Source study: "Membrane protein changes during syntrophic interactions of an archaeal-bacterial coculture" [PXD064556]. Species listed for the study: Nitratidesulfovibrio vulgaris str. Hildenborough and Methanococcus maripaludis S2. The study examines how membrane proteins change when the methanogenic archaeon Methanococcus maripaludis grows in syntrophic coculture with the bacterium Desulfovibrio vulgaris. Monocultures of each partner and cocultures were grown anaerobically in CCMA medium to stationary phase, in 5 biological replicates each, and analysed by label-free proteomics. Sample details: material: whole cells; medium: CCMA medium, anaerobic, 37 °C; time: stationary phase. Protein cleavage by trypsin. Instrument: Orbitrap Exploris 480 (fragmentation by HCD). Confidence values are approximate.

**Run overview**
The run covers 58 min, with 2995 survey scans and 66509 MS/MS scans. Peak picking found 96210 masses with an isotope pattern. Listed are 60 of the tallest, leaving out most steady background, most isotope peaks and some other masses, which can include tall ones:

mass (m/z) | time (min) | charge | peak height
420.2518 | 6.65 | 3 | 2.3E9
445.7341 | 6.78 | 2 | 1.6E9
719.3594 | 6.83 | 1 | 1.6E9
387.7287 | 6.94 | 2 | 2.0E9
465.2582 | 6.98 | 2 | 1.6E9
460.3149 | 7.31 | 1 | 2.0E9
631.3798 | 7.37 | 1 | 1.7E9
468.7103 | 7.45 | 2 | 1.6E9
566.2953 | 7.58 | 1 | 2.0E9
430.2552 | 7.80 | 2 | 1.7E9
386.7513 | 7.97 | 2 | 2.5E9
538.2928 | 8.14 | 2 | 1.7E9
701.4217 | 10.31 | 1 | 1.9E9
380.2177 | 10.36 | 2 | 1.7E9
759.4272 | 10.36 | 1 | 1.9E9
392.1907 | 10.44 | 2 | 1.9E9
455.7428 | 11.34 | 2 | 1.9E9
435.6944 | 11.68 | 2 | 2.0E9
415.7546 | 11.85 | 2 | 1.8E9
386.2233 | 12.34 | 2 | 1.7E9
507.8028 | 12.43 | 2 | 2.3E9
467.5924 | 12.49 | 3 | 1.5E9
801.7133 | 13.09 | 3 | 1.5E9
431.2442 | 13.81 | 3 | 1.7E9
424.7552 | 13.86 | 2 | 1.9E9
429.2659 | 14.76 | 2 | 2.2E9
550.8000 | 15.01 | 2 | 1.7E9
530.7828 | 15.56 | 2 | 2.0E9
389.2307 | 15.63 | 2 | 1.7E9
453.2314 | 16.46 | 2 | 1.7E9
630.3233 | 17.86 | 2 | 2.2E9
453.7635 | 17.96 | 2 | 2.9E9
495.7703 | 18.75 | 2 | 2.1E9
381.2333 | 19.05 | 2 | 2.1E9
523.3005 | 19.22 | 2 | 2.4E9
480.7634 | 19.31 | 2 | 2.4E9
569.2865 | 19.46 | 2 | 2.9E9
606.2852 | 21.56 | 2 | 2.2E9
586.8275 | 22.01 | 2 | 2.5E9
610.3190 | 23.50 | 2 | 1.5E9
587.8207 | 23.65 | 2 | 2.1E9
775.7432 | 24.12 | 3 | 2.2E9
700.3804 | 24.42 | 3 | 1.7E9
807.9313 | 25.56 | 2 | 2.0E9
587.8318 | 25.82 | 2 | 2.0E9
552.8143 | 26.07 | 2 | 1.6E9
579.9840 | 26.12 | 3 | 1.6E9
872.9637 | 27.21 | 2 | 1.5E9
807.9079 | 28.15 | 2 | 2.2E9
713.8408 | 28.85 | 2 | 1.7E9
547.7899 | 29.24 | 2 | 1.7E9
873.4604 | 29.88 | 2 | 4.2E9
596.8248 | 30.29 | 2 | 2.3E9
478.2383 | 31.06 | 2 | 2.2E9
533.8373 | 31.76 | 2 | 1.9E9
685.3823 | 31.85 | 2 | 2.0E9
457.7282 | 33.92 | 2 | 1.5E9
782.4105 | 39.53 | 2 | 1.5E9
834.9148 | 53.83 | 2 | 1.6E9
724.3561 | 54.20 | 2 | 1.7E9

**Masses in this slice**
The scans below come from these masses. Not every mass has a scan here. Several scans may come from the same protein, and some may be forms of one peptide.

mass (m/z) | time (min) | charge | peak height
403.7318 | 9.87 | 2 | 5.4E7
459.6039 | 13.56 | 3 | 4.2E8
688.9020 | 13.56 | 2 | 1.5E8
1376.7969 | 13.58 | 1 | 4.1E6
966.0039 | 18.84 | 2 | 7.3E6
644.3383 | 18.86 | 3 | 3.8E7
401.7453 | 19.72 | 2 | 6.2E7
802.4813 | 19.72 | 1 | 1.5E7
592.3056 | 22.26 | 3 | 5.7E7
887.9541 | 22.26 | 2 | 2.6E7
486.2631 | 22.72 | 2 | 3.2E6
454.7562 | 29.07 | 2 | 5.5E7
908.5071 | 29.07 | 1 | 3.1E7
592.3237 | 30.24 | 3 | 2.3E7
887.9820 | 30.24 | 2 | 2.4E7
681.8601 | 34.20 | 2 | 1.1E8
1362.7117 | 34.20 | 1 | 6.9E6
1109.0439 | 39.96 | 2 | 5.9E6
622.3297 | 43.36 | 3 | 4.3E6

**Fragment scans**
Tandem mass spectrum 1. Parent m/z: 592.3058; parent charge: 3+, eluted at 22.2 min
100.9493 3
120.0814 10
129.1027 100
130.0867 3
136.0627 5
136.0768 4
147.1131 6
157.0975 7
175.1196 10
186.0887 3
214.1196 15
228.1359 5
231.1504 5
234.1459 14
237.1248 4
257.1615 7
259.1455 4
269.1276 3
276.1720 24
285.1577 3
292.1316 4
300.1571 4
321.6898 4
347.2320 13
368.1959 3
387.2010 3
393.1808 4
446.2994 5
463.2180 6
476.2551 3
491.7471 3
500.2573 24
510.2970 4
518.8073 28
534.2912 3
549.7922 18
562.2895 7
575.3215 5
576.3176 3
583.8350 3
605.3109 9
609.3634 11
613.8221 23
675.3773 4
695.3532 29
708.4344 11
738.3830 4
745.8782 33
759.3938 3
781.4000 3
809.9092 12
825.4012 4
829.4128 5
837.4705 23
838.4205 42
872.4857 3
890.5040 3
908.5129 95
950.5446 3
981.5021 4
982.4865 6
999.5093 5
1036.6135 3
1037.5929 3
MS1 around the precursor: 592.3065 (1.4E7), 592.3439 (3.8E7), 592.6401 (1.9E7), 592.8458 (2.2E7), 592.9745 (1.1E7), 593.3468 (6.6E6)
What each peak is:
129.1027: a2
136.0768: immonium Y
157.0975: b2
175.1196: y1
186.0887: int. GGA
214.1196: b3
228.1359: int. QV
257.1615: a4
285.1577: b4
292.1316: int. YQ
321.6898: y5^2
368.1959: b5-H2O
387.2010: y3
393.1808: int. TYQ
491.7471: y8-NH3^2
500.2573: y8^2
549.7922: y9^2
605.3109: y10-NH3^2
613.8221: y10^2
695.3532: y11^2
745.8782: y12^2
781.4000: y13^2
809.9092: y14^2
829.4128: y15-H2O^2
838.4205: y15^2
981.5021: y8-H2O
982.4865: y8-NH3
999.5093: y8
Assignment: VGGATYQVPMEVRPDR (99%)
Protein: Small ribosomal subunit protein uS7 (rpsG, Q72CI4, Nitratidesulfovibrio vulgaris)
Probable co-eluting peptide: FKAEVYVLSK/2 at m/z 592.34, with y1 147.1131, y2 234.1459, b2 276.1720, y3 347.2320, y4 446.2994, b4 476.2551, b5 575.3215, y5 609.3634, y6 708.4344, b6 738.3830, y7 837.4705, y8 908.5129, b8 950.5446, y9 1036.6135

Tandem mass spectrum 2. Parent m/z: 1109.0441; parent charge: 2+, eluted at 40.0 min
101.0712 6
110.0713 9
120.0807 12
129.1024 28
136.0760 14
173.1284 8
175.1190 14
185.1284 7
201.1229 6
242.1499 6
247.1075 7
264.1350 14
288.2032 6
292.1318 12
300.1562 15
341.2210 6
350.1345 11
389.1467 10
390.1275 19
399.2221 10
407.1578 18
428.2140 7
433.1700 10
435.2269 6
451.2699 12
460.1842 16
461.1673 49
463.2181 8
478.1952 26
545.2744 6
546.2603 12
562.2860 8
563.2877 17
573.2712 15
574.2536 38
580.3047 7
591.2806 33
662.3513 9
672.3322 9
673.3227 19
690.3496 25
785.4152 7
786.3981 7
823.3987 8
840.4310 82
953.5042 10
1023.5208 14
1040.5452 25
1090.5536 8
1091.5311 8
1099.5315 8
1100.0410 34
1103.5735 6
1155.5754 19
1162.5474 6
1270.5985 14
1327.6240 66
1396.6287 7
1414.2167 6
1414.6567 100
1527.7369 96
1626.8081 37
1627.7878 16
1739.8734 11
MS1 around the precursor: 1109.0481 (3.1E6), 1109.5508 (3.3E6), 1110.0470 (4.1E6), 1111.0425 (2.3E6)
What each peak is:
101.0712: a1
136.0760: immonium Y
173.1284: int. LS-CO
175.1190: y1
185.1284: int. AL
201.1229: int. LS
264.1350: a2
288.2032: y2
292.1318: b2
300.1562: int. DAL
350.1345: int. YDA
389.1467: b3-H2O
390.1275: b3-NH3
399.2221: int. DALV
407.1578: b3
451.2699: y3
460.1842: b4-H2O
461.1673: b4-NH3
463.2181: int. YDAL
478.1952: b4
563.2877: y4-NH3
573.2712: b5-H2O
574.2536: b5-NH3
580.3047: y4
591.2806: b5
662.3513: a6
672.3322: b6-H2O
673.3227: b6-NH3
690.3496: b6
785.4152: b7-H2O
786.3981: b7-NH3
823.3987: y6-NH3
840.4310: y6
953.5042: y7
1023.5208: y8-NH3
1040.5452: y8
1100.0410: prec-H2O^2
1155.5754: y9
1270.5985: y10
1327.6240: y11
1396.6287: y12-H2O
1414.6567: y12
1527.7369: y13
1626.8081: y14
1739.8734: y15
Assignment: QYDALVLSGDDSLPYEYIR (99%)
Protein: Transposase, putative (DVU_0584, Q72EJ4, Nitratidesulfovibrio vulgaris)

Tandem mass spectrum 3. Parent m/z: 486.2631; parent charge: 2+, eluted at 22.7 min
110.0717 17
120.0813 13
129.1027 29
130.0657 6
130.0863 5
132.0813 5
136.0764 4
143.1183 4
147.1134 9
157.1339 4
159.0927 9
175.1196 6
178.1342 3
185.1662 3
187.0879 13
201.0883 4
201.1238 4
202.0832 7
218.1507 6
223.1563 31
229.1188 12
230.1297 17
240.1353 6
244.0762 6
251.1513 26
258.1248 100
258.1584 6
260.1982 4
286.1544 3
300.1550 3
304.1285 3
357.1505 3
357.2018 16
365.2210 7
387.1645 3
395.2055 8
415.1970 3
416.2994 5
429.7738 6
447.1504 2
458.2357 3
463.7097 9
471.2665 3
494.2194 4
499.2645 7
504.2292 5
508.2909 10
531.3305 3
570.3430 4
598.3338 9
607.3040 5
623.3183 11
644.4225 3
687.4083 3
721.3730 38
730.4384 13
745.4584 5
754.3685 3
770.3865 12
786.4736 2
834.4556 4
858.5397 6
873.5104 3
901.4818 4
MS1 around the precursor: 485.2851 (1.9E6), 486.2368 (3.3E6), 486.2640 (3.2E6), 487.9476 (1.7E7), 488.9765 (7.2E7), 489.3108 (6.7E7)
What each peak is: nothing assigned
Assignment: no confident match

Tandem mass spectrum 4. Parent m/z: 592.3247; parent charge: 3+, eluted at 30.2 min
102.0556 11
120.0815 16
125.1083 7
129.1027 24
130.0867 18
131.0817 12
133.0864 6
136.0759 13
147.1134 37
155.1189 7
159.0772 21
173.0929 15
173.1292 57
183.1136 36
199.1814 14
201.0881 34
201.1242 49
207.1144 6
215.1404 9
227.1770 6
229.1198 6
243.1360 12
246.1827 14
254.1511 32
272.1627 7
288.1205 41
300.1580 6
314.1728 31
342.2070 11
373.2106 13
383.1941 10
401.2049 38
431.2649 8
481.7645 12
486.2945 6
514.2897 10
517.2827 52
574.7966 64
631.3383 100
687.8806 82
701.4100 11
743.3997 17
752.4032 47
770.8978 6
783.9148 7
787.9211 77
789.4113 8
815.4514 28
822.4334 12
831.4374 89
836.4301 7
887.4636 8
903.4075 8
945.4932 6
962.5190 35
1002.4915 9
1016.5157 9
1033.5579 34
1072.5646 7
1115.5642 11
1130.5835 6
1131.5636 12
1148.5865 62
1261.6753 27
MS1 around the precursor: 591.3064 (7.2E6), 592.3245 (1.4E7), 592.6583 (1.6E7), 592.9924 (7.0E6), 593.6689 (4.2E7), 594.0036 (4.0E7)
What each peak is:
102.0556: immonium E
120.0815: immonium F
129.1027: y1-H2O
130.0867: y1-NH3
131.0817: int. SA-CO
147.1134: y1
159.0772: int. SA
173.0929: int. AE-CO
173.1292: a2
183.1136: b2-H2O
199.1814: int. LL-CO
201.0881: int. AE
201.1242: b2
215.1404: int. EL-CO
227.1770: int. LL
229.1198: int. LD
243.1360: int. EL
246.1827: y2
254.1511: b3-H2O
272.1627: b3
288.1205: int. SAE
300.1580: int. LDA
314.1728: int. AEL
373.2106: a4
383.1941: b4-H2O
401.2049: b4
431.2649: y5
481.7645: y9^2
486.2945: a5
514.2897: b5
517.2827: y10^2
574.7966: y11^2
631.3383: y12^2
687.8806: y13^2
701.4100: y7
743.3997: y14-H2O^2
752.4032: y14^2
787.9211: y15^2
815.4514: y8
822.4334: y16-H2O^2
831.4374: y16^2
945.4932: y9-NH3
962.5190: y9
1033.5579: y10
1130.5835: y11-H2O
1131.5636: y11-NH3
1148.5865: y11
1261.6753: y12
Assignment: LSAELLDAFNNRGGAVK (99%)
Protein: Small ribosomal subunit protein uS7 (rpsG, Q72CI4, Nitratidesulfovibrio vulgaris)

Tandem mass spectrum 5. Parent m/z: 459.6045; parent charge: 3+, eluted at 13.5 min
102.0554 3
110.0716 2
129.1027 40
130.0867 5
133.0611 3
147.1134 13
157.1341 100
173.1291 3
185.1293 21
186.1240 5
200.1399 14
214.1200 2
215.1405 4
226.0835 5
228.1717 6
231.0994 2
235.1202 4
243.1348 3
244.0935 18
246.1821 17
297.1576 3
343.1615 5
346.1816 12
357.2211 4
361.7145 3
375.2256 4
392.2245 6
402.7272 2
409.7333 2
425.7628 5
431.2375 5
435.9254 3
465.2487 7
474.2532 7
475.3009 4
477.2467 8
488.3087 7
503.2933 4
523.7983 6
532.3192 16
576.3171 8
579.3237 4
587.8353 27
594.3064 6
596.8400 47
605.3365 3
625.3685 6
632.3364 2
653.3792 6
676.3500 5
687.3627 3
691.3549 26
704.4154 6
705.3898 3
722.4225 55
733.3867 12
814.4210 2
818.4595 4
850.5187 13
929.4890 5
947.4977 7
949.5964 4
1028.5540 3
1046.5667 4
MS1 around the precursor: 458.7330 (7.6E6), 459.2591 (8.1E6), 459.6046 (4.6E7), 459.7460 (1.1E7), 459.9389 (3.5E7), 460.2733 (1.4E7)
What each peak is:
102.0554: immonium E
110.0716: immonium H
129.1027: y1-H2O
130.0867: y1-NH3
147.1134: y1
157.1341: a2
185.1293: b2
186.1240: int. NV-CO
214.1200: int. NV
215.1405: int. IE-CO
226.0835: int. EN-H2O
228.1717: y2-H2O
235.1202: int. PH
243.1348: int. IE
244.0935: int. EN
246.1821: y2
343.1615: int. ENV
361.7145: y6^2
375.2256: y3
425.7628: y7^2
435.9254: y11^3
475.3009: y8^2
477.2467: int. PHLE
488.3087: y4
532.3192: y9^2
576.3171: int. PHLEV
587.8353: y10-H2O^2
596.8400: y10^2
625.3685: y5
653.3792: y11^2
704.4154: y6-H2O
705.3898: y6-NH3
722.4225: y6
850.5187: y7
Assignment: AIENVKPHLEVK (99%)
Protein: Small ribosomal subunit protein uS7 (rpsG, Q72CI4, Nitratidesulfovibrio vulgaris)

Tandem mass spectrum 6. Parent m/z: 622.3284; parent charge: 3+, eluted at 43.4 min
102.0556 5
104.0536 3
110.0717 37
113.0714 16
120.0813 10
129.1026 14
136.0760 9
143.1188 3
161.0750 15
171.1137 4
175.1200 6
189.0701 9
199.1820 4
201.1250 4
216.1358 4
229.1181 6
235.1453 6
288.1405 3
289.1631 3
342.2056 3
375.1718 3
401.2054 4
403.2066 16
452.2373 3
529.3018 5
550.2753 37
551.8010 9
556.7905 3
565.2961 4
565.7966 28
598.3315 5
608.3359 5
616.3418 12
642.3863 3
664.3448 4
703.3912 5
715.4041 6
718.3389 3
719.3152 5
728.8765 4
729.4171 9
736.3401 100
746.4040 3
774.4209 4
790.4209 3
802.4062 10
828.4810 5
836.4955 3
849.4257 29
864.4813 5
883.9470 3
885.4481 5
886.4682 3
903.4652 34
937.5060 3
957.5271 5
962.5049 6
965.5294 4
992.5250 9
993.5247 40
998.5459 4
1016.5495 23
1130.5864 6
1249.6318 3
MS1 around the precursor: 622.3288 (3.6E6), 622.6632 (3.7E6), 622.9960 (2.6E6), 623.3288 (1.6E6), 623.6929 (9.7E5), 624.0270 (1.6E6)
What each peak is:
102.0556: immonium E
104.0536: immonium M
120.0813: immonium F
161.0750: a2
175.1200: y1
189.0701: b2
201.1250: int. LS
216.1358: int. SK
229.1181: int. LD
288.1405: b3
289.1631: y2
342.2056: int. LLD
375.1718: b4
401.2054: int. LSAE
403.2066: y3
452.2373: b9^2
550.2753: y4
703.3912: b7
719.3152: y6-NH3
736.3401: y6
774.4209: b8
849.4257: y7
885.4481: b9-H2O
903.4652: b9
962.5049: y8
998.5459: b10-H2O
1016.5495: b10
1249.6318: y11
Assignment: GMVSKLSAELLDAFNNR (99%)
Protein: Small ribosomal subunit protein uS7 (rpsG, Q72CI4, Nitratidesulfovibrio vulgaris)

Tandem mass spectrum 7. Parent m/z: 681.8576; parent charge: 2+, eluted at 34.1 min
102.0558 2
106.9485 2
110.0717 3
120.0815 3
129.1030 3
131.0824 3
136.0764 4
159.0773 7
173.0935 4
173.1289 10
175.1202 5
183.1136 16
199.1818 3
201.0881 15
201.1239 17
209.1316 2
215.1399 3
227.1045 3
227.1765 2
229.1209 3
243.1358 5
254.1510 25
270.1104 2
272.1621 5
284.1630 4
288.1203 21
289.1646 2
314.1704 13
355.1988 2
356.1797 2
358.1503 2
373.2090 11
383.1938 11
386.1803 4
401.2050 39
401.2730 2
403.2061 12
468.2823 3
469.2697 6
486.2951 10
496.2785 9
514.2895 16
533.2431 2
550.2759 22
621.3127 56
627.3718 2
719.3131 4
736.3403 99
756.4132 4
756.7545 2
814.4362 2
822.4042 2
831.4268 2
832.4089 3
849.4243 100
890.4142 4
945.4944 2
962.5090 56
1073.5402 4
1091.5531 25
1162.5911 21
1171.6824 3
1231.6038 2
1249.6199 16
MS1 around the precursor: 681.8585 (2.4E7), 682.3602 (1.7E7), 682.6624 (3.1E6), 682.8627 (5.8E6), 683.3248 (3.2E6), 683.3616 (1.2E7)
Against scan 4, the neutral mass is about 412.25 Da lighter. Shared peaks include scan 4's b2, b3, b4 and b5. Shifted by that mass: scan 4's y7 to 289.1646 (y2 here), y8 to 403.2061 (y3 here), y9 to 550.2759 (y4 here), y10 to 621.3127 (y5 here), y11 to 736.3403 (y6 here).
What each peak is:
102.0558: immonium E
120.0815: immonium F
131.0824: int. SA-CO
159.0773: int. SA
173.0935: int. AE-CO
173.1289: a2
175.1202: y1
183.1136: b2-H2O
199.1818: int. LL-CO
201.0881: int. AE
201.1239: b2
215.1399: int. EL-CO
227.1765: int. LL
229.1209: int. LD
243.1358: int. EL
254.1510: b3-H2O
270.1104: int. SAE-H2O
272.1621: b3
288.1203: int. SAE
289.1646: y2
314.1704: int. AEL
373.2090: a4
383.1938: b4-H2O
386.1803: y3-NH3
401.2050: b4
403.2061: y3
486.2951: a5
496.2785: b5-H2O
514.2895: b5
550.2759: y4
621.3127: y5
627.3718: b6
719.3131: y6-NH3
736.3403: y6
849.4243: y7
962.5090: y8
1073.5402: y9-H2O
1091.5531: y9
1162.5911: y10
1231.6038: y11-H2O
1249.6199: y11
Assignment: LSAELLDAFNNR (99%)
Protein: Small ribosomal subunit protein uS7 (rpsG, Q72CI4, Nitratidesulfovibrio vulgaris)

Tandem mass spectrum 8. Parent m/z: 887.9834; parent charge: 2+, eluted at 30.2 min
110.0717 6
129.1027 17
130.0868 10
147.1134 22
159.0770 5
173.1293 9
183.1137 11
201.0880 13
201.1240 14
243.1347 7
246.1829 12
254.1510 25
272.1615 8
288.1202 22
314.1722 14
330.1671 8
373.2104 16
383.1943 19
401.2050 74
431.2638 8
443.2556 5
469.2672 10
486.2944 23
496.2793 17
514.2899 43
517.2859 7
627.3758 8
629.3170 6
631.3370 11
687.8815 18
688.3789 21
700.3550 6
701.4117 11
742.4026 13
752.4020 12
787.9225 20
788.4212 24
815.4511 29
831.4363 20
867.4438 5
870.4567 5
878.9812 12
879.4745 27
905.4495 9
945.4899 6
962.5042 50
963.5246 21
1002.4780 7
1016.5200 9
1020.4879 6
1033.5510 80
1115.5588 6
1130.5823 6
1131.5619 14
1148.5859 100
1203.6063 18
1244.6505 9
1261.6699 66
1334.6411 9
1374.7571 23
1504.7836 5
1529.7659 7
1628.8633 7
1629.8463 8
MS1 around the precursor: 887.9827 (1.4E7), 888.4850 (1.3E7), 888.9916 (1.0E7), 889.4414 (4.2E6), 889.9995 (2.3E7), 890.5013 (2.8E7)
The same neutral mass as scan 4, in a different charge state and at about the same time. The peaks in common include scan 4's y10^2, y11, y12, y12^2, y13^2, y14^2, y15^2 and y16^2.
What each peak is:
129.1027: y1-H2O
130.0868: y1-NH3
147.1134: y1
159.0770: int. SA
173.1293: a2
183.1137: b2-H2O
201.0880: int. AE
201.1240: b2
243.1347: int. EL
246.1829: y2
254.1510: b3-H2O
272.1615: b3
288.1202: int. SAE
314.1722: int. AEL
373.2104: a4
383.1943: b4-H2O
401.2050: b4
431.2638: y5
486.2944: a5
496.2793: b5-H2O
514.2899: b5
517.2859: y10^2
627.3758: b6
631.3370: y12^2
687.8815: y13^2
688.3789: y13^2+i
701.4117: y7
742.4026: b7
752.4020: y14^2
787.9225: y15^2
788.4212: y15^2+i
815.4511: y8
831.4363: y16^2
878.9812: prec-H2O^2
879.4745: prec-NH3^2
945.4899: y9-NH3
1033.5510: y10
1130.5823: y11-H2O
1131.5619: y11-NH3
1148.5859: y11
1244.6505: y12-NH3
1261.6699: y12
1374.7571: y13
1529.7659: b15
Assignment: LSAELLDAFNNRGGAVK (99%)
Protein: Small ribosomal subunit protein uS7 (rpsG, Q72CI4, Nitratidesulfovibrio vulgaris)

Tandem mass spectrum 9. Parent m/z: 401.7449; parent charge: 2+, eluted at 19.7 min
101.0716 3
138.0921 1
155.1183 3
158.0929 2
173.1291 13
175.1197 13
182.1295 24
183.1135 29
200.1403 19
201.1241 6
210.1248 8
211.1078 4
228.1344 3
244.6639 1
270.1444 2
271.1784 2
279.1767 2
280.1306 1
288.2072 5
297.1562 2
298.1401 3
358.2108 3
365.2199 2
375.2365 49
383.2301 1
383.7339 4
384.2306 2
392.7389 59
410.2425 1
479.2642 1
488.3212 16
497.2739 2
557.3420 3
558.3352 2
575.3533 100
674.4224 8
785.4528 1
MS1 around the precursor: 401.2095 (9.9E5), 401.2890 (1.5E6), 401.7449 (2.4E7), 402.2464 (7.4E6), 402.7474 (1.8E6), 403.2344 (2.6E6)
What each peak is:
101.0716: a1
158.0929: y1-NH3
173.1291: int. SL-CO
175.1197: y1
183.1135: int. SL-H2O
200.1403: a2
201.1241: int. SL
210.1248: b2-H2O
211.1078: b2-NH3
228.1344: b2
244.6639: y4^2
271.1784: y2-NH3
279.1767: y5-H2O^2
288.2072: y2
297.1562: b3-H2O
298.1401: b3-NH3
358.2108: y3-NH3
375.2365: y3
392.7389: prec-H2O^2
410.2425: b4-H2O
488.3212: y4
497.2739: b5-H2O
557.3420: y5-H2O
575.3533: y5
674.4224: y6
Assignment: QVSLSLR (99%)
Protein: Small ribosomal subunit protein uS7 (rpsG, Q72CI4, Nitratidesulfovibrio vulgaris)

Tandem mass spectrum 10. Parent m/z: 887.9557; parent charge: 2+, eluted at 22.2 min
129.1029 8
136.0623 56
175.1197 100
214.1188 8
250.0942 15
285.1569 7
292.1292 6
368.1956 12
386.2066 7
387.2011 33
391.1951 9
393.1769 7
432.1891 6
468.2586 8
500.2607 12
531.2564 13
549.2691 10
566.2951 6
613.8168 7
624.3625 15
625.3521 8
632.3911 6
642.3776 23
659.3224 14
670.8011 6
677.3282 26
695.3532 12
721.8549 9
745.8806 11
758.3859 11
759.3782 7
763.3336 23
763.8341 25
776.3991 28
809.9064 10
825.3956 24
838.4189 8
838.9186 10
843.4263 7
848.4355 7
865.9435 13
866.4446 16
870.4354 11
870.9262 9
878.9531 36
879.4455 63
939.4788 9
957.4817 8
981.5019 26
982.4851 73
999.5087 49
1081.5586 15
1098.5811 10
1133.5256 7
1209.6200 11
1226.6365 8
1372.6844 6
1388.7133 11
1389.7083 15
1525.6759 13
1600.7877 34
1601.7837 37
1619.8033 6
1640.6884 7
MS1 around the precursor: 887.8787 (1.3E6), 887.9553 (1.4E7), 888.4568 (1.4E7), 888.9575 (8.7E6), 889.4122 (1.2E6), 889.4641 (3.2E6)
Same neutral mass as scan 1, at another charge and at about the same time. The peaks in common include scan 1's y3, y8, y8^2, y10^2, y11^2, y12^2, y14^2 and y15^2.
What each peak is:
129.1029: a2
175.1197: y1
214.1188: b3
285.1569: b4
292.1292: int. YQ
368.1956: b5-H2O
386.2066: b5
387.2011: y3
393.1769: int. TYQ
468.2586: int. VRPD
500.2607: y8^2
531.2564: b6-H2O
549.2691: b6
613.8168: y10^2
624.3625: y5-H2O
625.3521: y5-NH3
642.3776: y5
659.3224: b7-H2O
677.3282: b7
695.3532: y11^2
745.8806: y12^2
758.3859: b8-H2O
759.3782: b8-NH3
776.3991: b8
809.9064: y14^2
838.4189: y15^2
838.9186: y15^2+i
878.9531: prec-H2O^2
879.4455: prec-NH3^2
981.5019: y8-H2O
982.4851: y8-NH3
999.5087: y8
1081.5586: y9-NH3
1098.5811: y9
1133.5256: b11
1209.6200: y10-NH3
1226.6365: y10
1372.6844: y11-NH3
1388.7133: b13
1389.7083: y11
1600.7877: b15
1601.7837: y14-NH3
Assignment: VGGATYQVPMEVRPDR (99%)
Protein: Small ribosomal subunit protein uS7 (rpsG, Q72CI4, Nitratidesulfovibrio vulgaris)

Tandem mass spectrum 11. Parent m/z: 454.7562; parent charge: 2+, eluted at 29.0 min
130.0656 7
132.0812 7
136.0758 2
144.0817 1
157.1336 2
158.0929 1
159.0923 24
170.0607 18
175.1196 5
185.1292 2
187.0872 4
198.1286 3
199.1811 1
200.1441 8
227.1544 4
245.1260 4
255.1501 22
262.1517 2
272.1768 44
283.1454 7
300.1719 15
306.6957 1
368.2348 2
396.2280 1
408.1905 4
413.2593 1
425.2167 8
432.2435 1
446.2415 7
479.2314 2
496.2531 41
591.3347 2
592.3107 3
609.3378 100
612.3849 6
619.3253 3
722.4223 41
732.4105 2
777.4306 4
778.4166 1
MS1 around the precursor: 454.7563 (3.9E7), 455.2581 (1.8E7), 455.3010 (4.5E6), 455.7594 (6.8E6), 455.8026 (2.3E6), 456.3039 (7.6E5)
What each peak is:
136.0758: immonium Y
157.1336: int. IA-CO
158.0929: y1-NH3
159.0923: immonium W
175.1196: y1
185.1292: int. IA
245.1260: y2-NH3
262.1517: y2
272.1768: a2
300.1719: b2
408.1905: y3-NH3
413.2593: b3
425.2167: y3
446.2415: prec-NH3^2
479.2314: y4-NH3
496.2531: y4
592.3107: y5-NH3
609.3378: y5
722.4223: y6
Assignment: WLIAYSR (99%)
Protein: Small ribosomal subunit protein uS7 (rpsG, Q72CI4, Nitratidesulfovibrio vulgaris)

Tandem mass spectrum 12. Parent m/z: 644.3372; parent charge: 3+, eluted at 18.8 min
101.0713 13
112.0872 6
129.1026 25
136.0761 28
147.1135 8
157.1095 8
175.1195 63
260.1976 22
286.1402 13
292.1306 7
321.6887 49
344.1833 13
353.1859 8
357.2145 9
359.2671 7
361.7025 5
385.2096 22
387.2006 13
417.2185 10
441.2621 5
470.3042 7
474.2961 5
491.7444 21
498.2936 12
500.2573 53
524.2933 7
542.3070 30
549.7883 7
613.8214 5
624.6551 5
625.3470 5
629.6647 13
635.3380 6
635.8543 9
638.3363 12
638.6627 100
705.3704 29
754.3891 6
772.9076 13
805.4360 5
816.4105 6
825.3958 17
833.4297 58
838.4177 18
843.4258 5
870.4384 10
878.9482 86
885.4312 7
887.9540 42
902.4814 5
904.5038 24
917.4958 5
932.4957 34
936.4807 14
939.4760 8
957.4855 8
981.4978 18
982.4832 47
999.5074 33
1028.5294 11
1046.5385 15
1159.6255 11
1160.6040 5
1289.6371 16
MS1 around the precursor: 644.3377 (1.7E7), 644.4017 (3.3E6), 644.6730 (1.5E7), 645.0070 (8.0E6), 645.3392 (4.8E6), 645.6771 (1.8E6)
Against scan 10, this peptide measures about 156.09 Da heavier. Recurring here: scan 10's y1, y3, y8, y8^2, y10^2 and y15^2. Shifted by that mass: that scan's b5 to 542.3070 (b6 here), b6 to 705.3704 (b7 here), b7 to 833.4297 (b8 here), b8 to 932.4957 (b9 here), b11 to 1289.6371 (b12 here).
What each peak is:
101.0713: immonium Q
112.0872: immonium R-NH3
136.0761: immonium Y
157.1095: y1-H2O
175.1195: y1
292.1306: int. YQ
321.6887: y5^2
344.1833: b7-H2O^2
353.1859: b7^2
387.2006: y3
417.2185: b8^2
441.2621: b5
491.7444: y8-NH3^2
500.2573: y8^2
524.2933: b6-H2O
542.3070: b6
549.7883: y9^2
613.8214: y10^2
625.3470: y5-NH3
638.3363: prec-H2O^3
638.6627: prec-NH3^3
705.3704: b7
754.3891: y6-NH3
772.9076: b14^2
805.4360: a8
816.4105: b8-NH3
833.4297: b8
838.4177: y15^2
870.4384: b16-NH3^2
878.9482: b16^2
885.4312: y7-NH3
887.9540: y16^2
904.5038: a9
932.4957: b9
981.4978: y8-H2O
982.4832: y8-NH3
999.5074: y8
1289.6371: b12
Assignment: RVGGATYQVPMEVRPDR (99%)
Protein: Small ribosomal subunit protein uS7 (rpsG, Q72CI4, Nitratidesulfovibrio vulgaris)

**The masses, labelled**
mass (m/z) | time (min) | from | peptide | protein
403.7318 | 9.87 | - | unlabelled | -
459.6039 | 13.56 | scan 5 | AIENVKPHLEVK | rpsG
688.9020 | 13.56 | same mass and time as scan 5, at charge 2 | AIENVKPHLEVK | rpsG
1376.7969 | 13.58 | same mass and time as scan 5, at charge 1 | AIENVKPHLEVK | rpsG
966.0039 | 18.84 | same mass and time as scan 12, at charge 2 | RVGGATYQVPMEVRPDR | rpsG
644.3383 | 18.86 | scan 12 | RVGGATYQVPMEVRPDR | rpsG
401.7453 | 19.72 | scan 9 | QVSLSLR | rpsG
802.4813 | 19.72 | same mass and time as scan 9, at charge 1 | QVSLSLR | rpsG
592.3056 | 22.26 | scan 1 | VGGATYQVPMEVRPDR | rpsG
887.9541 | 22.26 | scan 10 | VGGATYQVPMEVRPDR | rpsG
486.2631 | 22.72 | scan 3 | unlabelled | -
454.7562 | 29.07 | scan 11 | WLIAYSR | rpsG
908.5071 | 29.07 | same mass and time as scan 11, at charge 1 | WLIAYSR | rpsG
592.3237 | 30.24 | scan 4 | LSAELLDAFNNRGGAVK | rpsG
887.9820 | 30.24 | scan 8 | LSAELLDAFNNRGGAVK | rpsG
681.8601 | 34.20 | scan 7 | LSAELLDAFNNR | rpsG
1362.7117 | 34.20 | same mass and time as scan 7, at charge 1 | LSAELLDAFNNR | rpsG
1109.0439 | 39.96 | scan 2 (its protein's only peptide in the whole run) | QYDALVLSGDDSLPYEYIR | Transposase, putative (Q72EJ4) (rests on one peptide)
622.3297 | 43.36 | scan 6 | GMVSKLSAELLDAFNNR | rpsG

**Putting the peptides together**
- Scans 1, 4, 5, 6, 7, 8, 9, 10, 11 and 12: 8 peptides of Small ribosomal subunit protein uS7 (rpsG, Q72CI4, Nitratidesulfovibrio vulgaris). These scans cover residues 65-76, 79-109 and 115-136 of its 156 residues.